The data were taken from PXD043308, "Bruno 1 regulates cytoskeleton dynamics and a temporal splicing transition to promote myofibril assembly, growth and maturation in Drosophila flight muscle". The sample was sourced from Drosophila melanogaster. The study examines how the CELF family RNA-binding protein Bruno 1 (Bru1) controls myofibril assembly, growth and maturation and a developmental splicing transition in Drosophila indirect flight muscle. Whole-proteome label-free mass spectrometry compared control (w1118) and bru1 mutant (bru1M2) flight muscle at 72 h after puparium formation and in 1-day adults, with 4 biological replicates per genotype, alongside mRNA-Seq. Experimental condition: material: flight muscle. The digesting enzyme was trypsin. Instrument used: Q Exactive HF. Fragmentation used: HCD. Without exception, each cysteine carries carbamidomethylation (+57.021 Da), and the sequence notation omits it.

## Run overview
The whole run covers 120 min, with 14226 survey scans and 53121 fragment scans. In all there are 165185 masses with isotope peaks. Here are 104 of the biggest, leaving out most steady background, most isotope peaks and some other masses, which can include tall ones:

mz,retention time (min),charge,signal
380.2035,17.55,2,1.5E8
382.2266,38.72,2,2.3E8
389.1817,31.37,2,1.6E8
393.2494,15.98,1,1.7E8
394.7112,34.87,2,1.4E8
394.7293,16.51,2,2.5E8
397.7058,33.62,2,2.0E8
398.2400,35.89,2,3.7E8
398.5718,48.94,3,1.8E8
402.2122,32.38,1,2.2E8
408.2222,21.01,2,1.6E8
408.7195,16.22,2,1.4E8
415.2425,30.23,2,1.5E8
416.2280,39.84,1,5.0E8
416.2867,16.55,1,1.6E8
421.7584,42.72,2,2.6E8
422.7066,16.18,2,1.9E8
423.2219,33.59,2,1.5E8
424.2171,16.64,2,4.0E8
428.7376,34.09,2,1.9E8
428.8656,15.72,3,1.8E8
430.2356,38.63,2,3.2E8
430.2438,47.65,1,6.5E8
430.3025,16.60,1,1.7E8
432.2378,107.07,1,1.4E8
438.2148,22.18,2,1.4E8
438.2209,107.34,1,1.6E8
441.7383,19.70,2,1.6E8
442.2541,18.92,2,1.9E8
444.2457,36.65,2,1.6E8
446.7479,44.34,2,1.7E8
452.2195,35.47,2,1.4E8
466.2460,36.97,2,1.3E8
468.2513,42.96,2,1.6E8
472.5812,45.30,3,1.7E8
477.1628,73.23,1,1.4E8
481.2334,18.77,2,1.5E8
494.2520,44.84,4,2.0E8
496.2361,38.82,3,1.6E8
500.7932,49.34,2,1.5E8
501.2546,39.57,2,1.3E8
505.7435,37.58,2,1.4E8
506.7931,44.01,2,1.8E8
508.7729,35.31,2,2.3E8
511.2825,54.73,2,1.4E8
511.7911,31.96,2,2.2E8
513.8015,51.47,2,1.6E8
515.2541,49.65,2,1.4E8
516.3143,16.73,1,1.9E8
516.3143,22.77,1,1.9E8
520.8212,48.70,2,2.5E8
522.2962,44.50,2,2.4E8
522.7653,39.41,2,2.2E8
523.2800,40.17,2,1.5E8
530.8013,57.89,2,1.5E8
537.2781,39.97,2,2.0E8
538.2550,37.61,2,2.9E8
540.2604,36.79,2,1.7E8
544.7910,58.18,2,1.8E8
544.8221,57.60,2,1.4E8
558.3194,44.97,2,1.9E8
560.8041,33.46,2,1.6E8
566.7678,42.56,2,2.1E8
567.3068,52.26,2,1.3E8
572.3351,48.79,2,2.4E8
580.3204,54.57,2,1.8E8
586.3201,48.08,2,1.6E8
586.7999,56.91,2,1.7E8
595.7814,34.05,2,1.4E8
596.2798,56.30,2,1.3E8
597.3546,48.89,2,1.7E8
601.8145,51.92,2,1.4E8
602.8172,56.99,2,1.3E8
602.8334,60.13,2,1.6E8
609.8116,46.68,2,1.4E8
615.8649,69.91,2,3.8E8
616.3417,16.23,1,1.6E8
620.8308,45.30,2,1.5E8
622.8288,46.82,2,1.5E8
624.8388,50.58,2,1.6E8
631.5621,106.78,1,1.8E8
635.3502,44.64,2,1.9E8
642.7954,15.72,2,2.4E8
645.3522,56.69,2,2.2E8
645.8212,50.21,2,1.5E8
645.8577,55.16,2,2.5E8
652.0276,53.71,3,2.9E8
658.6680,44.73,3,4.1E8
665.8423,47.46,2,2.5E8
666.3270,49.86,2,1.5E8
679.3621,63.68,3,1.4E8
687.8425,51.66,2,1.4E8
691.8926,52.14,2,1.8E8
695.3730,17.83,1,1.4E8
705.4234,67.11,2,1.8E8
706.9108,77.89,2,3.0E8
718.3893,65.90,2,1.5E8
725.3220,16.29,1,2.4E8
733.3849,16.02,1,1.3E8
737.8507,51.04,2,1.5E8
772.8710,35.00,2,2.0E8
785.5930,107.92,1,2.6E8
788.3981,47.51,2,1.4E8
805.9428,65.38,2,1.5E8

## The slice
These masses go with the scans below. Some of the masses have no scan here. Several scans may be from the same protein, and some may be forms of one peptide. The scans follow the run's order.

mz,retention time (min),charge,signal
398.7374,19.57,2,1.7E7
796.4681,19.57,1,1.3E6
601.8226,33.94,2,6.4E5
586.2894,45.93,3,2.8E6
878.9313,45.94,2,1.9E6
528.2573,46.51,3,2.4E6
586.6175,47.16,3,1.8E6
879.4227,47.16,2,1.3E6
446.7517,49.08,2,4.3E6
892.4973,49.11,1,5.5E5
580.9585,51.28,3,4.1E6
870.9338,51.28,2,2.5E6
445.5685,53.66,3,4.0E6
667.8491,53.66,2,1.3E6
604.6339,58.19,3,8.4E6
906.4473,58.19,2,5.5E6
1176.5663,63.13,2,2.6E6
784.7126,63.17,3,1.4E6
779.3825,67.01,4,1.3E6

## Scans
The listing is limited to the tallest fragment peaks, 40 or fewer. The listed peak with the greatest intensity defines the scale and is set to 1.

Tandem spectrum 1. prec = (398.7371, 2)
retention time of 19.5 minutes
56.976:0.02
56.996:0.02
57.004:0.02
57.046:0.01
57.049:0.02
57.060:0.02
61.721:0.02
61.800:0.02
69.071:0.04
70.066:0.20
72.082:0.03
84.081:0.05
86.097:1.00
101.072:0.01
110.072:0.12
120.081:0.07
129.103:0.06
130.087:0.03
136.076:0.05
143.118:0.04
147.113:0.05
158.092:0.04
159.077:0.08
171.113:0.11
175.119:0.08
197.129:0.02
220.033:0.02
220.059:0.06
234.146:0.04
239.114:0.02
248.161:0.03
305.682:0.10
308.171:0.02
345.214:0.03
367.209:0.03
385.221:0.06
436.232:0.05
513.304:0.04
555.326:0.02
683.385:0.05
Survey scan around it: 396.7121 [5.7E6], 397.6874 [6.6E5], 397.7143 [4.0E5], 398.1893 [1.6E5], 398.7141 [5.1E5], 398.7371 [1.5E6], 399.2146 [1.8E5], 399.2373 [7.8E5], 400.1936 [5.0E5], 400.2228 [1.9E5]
Interpreted peaks:
imm(L/I)	86.097
imm(H)	110.072
b2+	171.113
y1-H2O+	129.103
y3+	385.221
y1+	147.113
imm(K-NH3)	84.081
y7+	683.385
a2+	143.118
y2+	248.161
y1-NH3+	130.087
y3-H2O+	367.209
int HT	239.114
y5+	555.326
int GIH	308.171
What it could be:
1. IGAGIHTK - 99%

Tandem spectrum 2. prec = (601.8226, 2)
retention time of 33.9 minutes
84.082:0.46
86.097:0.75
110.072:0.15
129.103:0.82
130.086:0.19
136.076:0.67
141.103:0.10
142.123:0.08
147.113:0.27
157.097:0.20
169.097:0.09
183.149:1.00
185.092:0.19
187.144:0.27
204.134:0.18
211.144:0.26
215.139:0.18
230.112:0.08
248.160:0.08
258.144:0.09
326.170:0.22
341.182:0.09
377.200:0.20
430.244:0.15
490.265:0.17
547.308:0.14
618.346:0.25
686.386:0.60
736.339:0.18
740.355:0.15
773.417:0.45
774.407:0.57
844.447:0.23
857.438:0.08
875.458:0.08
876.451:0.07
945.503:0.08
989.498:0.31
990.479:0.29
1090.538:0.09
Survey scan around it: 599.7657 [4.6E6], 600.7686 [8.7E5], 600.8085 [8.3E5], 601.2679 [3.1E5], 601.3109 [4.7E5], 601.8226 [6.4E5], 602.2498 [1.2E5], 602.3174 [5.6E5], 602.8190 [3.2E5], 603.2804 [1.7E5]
Interpreted peaks:
a2+	129.103
y7+	686.386
imm(K-NH3)	84.082
y8+	773.417
y1+	147.113
y9+	844.447
b2+	157.097
y1-NH3+	130.086
y2+	204.134
y5+	490.265
b4-H2O+	341.182
b3+	258.144
y10+	945.503
What it could be:
1. GVTTASPVSQAGK - 99%

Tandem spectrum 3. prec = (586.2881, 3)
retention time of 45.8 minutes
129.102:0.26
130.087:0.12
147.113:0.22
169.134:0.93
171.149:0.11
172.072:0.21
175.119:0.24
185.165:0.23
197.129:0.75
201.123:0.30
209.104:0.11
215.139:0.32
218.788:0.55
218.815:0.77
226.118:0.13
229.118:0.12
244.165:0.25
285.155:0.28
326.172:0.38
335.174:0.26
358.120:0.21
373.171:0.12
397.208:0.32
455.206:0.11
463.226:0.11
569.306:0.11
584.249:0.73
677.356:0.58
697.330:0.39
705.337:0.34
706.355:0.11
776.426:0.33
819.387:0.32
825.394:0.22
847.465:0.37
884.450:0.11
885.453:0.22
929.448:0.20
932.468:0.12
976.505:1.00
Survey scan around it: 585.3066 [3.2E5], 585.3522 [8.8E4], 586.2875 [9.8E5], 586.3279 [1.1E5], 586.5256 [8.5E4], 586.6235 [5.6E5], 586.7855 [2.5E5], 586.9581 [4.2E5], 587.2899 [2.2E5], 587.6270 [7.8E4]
Interpreted peaks:
b5+	584.249
b6+	697.330
y7+	705.337
y8+	819.387
int LNG	285.155
y1-H2O+	129.102
b7+	825.394
y1+	147.113
y1-NH3+	130.087
y3-H2O+	373.171
y9+	932.468
b2+	209.104
b4+	455.206
What it could be:
1. AHVM(+15.99)EIQLNGGSIEDK - 99%

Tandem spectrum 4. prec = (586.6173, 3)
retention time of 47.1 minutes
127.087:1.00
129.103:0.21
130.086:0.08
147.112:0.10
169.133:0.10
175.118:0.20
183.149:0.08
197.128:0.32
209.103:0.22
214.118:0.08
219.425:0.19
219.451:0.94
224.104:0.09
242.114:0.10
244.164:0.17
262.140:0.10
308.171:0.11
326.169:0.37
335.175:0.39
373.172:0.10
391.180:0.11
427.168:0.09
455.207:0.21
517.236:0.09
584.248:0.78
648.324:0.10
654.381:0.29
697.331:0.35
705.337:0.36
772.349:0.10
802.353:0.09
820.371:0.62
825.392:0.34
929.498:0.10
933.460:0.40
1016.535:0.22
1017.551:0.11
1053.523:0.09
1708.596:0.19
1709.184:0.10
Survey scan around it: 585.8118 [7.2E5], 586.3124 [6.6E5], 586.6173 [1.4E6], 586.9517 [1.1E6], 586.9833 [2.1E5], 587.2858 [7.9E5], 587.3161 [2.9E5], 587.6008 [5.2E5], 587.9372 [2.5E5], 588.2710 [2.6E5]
Against scan 3, the neutral mass is about 0.99 Da heavier. The peaks in common include that scan's b2+, b4+, b5+, b6+, b7+, y1+ and y7+. Moved by the same mass: that scan's y8+ to 820.371, y9+ to 933.460.
Interpreted peaks:
b5+	584.248
y8+	820.371
y9+	933.460
y7+	705.337
b6+	697.331
b7+	825.392
b2+	209.103
y1-H2O+	129.103
b4+	455.207
b3+	308.171
y3+	391.180
y6+	648.324
y1+	147.112
y2+	262.140
y3-H2O+	373.172
y8-H2O+	802.353
y1-NH3+	130.086
What it could be:
1. AHVM(+15.99)EIQLN(+0.98)GGSIEDK - 99%

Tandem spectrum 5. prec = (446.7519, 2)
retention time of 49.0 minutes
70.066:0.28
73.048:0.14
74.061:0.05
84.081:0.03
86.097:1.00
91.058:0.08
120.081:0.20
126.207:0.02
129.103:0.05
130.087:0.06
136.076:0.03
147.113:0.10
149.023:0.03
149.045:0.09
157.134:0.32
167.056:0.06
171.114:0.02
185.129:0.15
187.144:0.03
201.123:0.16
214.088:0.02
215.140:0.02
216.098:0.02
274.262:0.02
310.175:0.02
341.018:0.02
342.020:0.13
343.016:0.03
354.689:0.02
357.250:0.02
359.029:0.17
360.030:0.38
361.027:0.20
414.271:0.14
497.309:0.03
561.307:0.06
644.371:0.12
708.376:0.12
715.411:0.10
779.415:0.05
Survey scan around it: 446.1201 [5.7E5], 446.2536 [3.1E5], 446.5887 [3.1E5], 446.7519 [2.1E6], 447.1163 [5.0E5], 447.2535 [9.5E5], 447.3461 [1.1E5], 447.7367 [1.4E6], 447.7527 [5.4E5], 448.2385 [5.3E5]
Interpreted peaks:
imm(L/I)	86.097
a2+	157.134
imm(P)	70.066
imm(F)	120.081
b2+	185.129
y4+	414.271
y6+	708.376
y1+	147.113
y7-CH4SO+	715.411
y5+	561.307
y1-NH3+	130.087
y1-H2O+	129.103
y7+	779.415
y5-CH4SO+	497.309
imm(K-NH3)	84.081
y6++	354.689
y3+	357.250
What it could be:
1. LAFM(+15.99)GPLK - 99%

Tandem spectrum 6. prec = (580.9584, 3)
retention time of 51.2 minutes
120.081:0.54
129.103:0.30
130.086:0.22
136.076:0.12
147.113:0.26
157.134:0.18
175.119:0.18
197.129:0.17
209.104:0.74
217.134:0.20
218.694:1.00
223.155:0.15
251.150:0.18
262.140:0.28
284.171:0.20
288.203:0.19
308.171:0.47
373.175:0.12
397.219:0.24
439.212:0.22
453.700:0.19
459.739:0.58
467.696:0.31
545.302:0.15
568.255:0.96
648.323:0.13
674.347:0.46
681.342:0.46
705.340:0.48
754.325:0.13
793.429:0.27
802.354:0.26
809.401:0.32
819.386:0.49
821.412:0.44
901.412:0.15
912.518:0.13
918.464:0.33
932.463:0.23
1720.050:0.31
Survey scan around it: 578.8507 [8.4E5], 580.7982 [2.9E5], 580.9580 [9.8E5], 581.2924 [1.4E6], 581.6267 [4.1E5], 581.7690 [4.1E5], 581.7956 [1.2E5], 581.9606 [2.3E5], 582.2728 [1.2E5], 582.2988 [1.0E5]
Relative to scan 3, this peptide measures about 15.99 Da lighter. Recurring here: that scan's b2+, y1+, y7+, y8+ and y9+. Shifted by that mass: scan 3's b4+ to 439.212, b5+ to 568.255, b6+ to 681.342, b7+ to 809.401.
Interpreted peaks:
b5+	568.255
b2+	209.104
y8+	819.386
y7+	705.340
b3+	308.171
b6+	681.342
b7+	809.401
y1-H2O+	129.103
y2+	262.140
y1+	147.113
y8-NH3+	802.354
y9+	932.463
y1-NH3+	130.086
b4+	439.212
y6+	648.323
y3-H2O+	373.175
What it could be:
1. AHVMEIQLNGGSIEDK - 99%

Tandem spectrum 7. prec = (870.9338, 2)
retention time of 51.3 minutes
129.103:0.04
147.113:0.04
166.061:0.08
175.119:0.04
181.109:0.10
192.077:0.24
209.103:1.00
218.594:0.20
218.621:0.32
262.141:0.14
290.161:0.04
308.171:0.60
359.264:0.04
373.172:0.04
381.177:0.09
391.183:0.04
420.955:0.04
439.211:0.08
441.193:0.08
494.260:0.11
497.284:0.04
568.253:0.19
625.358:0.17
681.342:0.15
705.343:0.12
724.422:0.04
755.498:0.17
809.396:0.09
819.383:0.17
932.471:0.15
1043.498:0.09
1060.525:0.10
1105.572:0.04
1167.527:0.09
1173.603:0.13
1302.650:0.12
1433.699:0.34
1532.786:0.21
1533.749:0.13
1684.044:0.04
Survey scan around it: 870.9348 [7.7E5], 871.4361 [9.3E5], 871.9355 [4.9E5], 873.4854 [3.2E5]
Same neutral mass as scan 6, at another charge and at about the same time. Recurring here: scan 6's b5+, b6+, b7+, y1+, y2+, y7+, y8+ and y9+.
Interpreted peaks:
b2+	209.103
b3+	308.171
y13+	1433.699
b5+	568.253
y8+	819.383
b6+	681.342
y9+	932.471
y2+	262.141
y11+	1173.603
y12+	1302.650
y7+	705.343
a2+	181.109
y10+	1060.525
y10-NH3+	1043.498
b7+	809.396
b4+	439.211
b3-H2O+	290.161
y1-H2O+	129.103
y1+	147.113
y3+	391.183
y3-H2O+	373.172
What it could be:
1. AHVMEIQLNGGSIEDK - 99%

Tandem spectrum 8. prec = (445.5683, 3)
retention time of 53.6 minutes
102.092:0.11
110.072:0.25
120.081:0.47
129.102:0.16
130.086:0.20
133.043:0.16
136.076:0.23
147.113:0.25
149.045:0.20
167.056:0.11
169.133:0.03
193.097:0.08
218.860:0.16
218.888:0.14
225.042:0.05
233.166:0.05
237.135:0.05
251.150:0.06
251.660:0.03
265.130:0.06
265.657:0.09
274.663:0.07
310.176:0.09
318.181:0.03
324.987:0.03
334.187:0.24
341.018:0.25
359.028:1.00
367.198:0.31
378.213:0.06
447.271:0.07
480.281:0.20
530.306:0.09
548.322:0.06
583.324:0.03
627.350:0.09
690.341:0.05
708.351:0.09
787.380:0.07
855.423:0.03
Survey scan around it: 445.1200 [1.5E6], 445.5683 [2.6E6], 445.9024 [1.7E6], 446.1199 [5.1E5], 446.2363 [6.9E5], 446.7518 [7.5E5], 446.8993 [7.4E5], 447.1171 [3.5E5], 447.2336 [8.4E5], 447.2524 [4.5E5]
Interpreted peaks:
imm(F)	120.081
y3+	367.198
imm(H)	110.072
y1+	147.113
b3+	334.187
imm(Y)	136.076
y1-NH3+	130.086
y4+	480.281
y1-H2O+	129.102
imm(C(cam))	133.043
b6+	708.351
y5+	627.350
y2+	310.176
b5-H2O+	530.306
b5-H2O++	265.657
y6+	787.380
b5++	274.663
b4+	447.271
int HL	251.150
b5+	548.322
b6-H2O+	690.341
int VH	237.135
int FIG	318.181
b7+	855.423
a2+	169.133
What it could be:
1. PVHLTCFIGYK - 99%

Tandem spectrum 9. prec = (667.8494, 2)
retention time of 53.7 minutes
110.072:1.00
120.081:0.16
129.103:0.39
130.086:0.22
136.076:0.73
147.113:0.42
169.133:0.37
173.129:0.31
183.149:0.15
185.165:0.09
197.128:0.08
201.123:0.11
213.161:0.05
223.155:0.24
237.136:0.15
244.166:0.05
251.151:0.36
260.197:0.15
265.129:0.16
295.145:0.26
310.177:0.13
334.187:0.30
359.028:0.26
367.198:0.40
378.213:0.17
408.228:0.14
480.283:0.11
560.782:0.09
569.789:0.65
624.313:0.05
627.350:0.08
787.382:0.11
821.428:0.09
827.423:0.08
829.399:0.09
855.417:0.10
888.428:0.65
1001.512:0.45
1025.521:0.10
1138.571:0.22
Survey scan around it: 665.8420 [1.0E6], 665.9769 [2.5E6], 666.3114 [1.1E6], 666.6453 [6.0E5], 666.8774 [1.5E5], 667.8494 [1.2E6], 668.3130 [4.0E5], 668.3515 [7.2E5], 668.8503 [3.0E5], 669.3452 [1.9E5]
Same neutral mass as scan 8, in a different charge state and at about the same time. Recurring here: scan 8's b3+, b7+, y1+, y2+, y3+, y4+, y5+ and y6+.
Interpreted peaks:
imm(H)	110.072
imm(Y)	136.076
y9++	569.789
y7+	888.428
y8+	1001.512
y1+	147.113
y3+	367.198
y1-H2O+	129.103
a2+	169.133
int HL	251.151
b3+	334.187
int HL-CO	223.155
y1-NH3+	130.086
y9+	1138.571
imm(F)	120.081
int VH	237.136
y2+	310.177
y6+	787.382
y4+	480.283
b9+	1025.521
b7+	855.417
y9-H2O++	560.782
a7+	827.423
y5+	627.350
b2+	197.128
What it could be:
1. PVHLTCFIGYK - 99%

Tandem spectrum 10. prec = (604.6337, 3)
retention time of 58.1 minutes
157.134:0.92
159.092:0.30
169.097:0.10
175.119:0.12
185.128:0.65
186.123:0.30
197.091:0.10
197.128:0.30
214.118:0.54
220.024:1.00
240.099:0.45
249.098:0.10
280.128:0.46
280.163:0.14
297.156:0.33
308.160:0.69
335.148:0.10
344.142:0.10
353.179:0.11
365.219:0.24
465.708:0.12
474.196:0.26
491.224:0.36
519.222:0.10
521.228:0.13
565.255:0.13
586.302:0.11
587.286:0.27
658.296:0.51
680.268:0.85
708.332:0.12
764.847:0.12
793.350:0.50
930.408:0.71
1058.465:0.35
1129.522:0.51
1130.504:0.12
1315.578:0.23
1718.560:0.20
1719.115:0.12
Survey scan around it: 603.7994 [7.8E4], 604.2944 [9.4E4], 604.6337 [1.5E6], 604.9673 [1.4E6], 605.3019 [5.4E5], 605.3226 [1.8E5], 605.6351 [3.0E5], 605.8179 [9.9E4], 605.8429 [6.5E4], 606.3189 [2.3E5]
Interpreted peaks:
a2+	157.134
y5+	680.268
y7+	930.408
b2+	185.128
int VN	214.118
y10++	658.296
y6+	793.350
y8+	1058.465
imm(W)	159.092
int VN-CO	186.123
y10+	1315.578
y8-NH3++	521.228
y9++	565.255
y7++	465.708
y1+	175.119
y12++	764.847
y2+	335.148
What it could be:
1. ALVNVWAQHLSEECR - 99%

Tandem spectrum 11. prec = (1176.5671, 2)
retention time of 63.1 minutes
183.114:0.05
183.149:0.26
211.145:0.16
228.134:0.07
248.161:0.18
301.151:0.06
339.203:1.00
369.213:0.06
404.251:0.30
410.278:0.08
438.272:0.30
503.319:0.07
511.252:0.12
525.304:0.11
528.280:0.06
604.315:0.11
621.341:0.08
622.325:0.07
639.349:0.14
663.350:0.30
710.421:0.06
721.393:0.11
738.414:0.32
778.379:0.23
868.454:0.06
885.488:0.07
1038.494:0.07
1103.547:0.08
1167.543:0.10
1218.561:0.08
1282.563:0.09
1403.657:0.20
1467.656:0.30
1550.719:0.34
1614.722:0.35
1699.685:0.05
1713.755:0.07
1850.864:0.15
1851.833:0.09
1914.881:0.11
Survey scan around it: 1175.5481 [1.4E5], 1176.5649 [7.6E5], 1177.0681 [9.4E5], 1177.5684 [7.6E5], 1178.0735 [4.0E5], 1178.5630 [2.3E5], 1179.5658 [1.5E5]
Interpreted peaks:
b3+	339.203
y14+	1614.722
y14-CH4SO+	1550.719
b7+	738.414
y6+	663.350
y13+	1467.656
y4+	404.251
b4+	438.272
a2+	183.149
y7+	778.379
y13-CH4SO+	1403.657
y2+	248.161
b2+	211.145
y17-CH4SO+	1850.864
b6+	639.349
y17+	1914.881
b7-NH3+	721.393
b5+	525.304
y10+	1167.543
y11+	1282.563
y11-CH4SO+	1218.561
b6-H2O+	621.341
a4+	410.278
y10-CH4SO+	1103.547
b6-NH3+	622.325
int QV	228.134
b8+	885.488
y9+	1038.494
y5+	503.319
int VSN	301.151
b8-NH3+	868.454
a7+	710.421
What it could be:
1. PIQVSNVFGQDEM(+15.99)IDCVGVTK - 99%

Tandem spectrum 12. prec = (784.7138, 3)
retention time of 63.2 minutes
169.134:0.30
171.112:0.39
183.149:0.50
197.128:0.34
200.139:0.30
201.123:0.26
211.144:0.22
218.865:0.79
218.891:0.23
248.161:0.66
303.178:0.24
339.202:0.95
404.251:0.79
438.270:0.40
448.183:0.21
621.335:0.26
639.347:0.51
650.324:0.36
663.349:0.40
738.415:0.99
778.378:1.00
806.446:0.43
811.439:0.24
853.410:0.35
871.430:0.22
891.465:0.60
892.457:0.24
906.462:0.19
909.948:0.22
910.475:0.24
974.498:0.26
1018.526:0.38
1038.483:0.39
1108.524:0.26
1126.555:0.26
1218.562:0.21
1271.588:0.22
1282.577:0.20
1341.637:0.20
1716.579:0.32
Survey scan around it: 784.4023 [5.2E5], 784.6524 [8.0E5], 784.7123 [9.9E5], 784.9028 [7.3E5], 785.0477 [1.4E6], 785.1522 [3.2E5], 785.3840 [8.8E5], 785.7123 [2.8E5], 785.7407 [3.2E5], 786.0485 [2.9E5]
Same neutral mass as scan 11, at another charge and at about the same time. The peaks in common include that scan's b4+, b6+, b7+, y2+, y4+, y6+, y7+ and y11+.
Interpreted peaks:
y7+	778.378
b7+	738.415
b3+	339.202
y4+	404.251
y2+	248.161
y8+	891.465
b6+	639.347
a2+	183.149
y6+	663.349
b4+	438.270
int VT	201.123
b6-H2O+	621.335
y9-CH4SO+	974.498
b2+	211.144
y11-CH4SO+	1218.562
int FGQD	448.183
y11+	1282.577
What it could be:
1. PIQVSNVFGQDEM(+15.99)IDCVGVTK - 99%

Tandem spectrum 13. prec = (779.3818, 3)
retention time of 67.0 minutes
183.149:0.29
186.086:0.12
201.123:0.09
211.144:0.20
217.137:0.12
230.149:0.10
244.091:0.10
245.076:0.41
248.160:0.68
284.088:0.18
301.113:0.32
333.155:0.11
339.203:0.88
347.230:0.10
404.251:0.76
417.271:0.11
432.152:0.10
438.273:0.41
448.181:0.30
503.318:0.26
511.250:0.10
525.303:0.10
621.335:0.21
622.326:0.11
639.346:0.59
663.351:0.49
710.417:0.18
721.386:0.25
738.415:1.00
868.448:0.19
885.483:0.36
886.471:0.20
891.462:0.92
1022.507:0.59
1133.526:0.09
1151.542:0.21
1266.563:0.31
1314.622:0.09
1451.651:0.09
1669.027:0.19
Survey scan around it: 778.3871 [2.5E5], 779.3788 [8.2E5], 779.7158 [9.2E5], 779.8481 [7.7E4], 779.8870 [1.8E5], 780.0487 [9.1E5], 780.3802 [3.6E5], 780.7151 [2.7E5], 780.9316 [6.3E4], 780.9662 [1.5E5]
Compared with scan 12, this peptide measures about 16.00 Da lighter. The peaks in common include that scan's b3+, b4+, b6+, b7+, y2+, y4+, y6+ and y8+. Moved by the same mass: scan 12's y11+ to 1266.563.
Interpreted peaks:
b7+	738.415
y8+	891.462
b3+	339.203
y4+	404.251
y2+	248.160
b6+	639.346
y9+	1022.507
y6+	663.351
b4+	438.273
int DE	245.076
b8+	885.483
int GQD	301.113
y11+	1266.563
int FGQD	448.181
a2+	183.149
y5+	503.318
b7-NH3+	721.386
y10+	1151.542
b6-H2O+	621.335
b2+	211.144
a7+	710.417
int GQ	186.086
int FGQ	333.155
int DCVG	432.152
y3+	347.230
y2-H2O+	230.149
int QD	244.091
b5+	525.303
y13+	1451.651
int VT	201.123
y10-H2O+	1133.526
b12+	1314.622
What it could be:
1. PIQVSNVFGQDEMIDCVGVTK - 99%

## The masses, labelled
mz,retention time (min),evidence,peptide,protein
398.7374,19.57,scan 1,IGAGIHTK,RpL3
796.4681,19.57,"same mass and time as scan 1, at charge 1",IGAGIHTK,RpL3
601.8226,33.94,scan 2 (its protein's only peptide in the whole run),GVTTASPVSQAGK,Cox10 (rests on one peptide)
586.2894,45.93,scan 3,AHVM(+15.99)EIQLNGGSIEDK,RpL3
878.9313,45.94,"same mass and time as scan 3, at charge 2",AHVM(+15.99)EIQLNGGSIEDK,RpL3
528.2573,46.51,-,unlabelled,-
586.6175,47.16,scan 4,AHVM(+15.99)EIQLN(+0.98)GGSIEDK,RpL3
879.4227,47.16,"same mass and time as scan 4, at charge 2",AHVM(+15.99)EIQLN(+0.98)GGSIEDK,RpL3
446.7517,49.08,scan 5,LAFM(+15.99)GPLK,RpL3
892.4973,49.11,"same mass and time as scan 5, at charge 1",LAFM(+15.99)GPLK,RpL3
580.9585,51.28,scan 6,AHVMEIQLNGGSIEDK,RpL3
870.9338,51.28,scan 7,AHVMEIQLNGGSIEDK,RpL3
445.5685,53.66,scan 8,PVHLTCFIGYK,RpL3
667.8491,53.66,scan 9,PVHLTCFIGYK,RpL3
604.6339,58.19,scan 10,ALVNVWAQHLSEECR,RpL3
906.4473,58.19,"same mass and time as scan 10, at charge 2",ALVNVWAQHLSEECR,RpL3
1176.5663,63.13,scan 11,PIQVSNVFGQDEM(+15.99)IDCVGVTK,RpL3
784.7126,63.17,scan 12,PIQVSNVFGQDEM(+15.99)IDCVGVTK,RpL3
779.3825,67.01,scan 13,PIQVSNVFGQDEMIDCVGVTK,RpL3

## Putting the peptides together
- Scans 1, 3, 4, 5, 6, 7, 8, 9, 10, 11, 12 and 13: 6 peptides of Large ribosomal subunit protein uL3 (RpL3, O16797). These scans cover residues 40-50, 101-115, 178-193, 204-224, 287-294 and 386-393 of its 416 residues.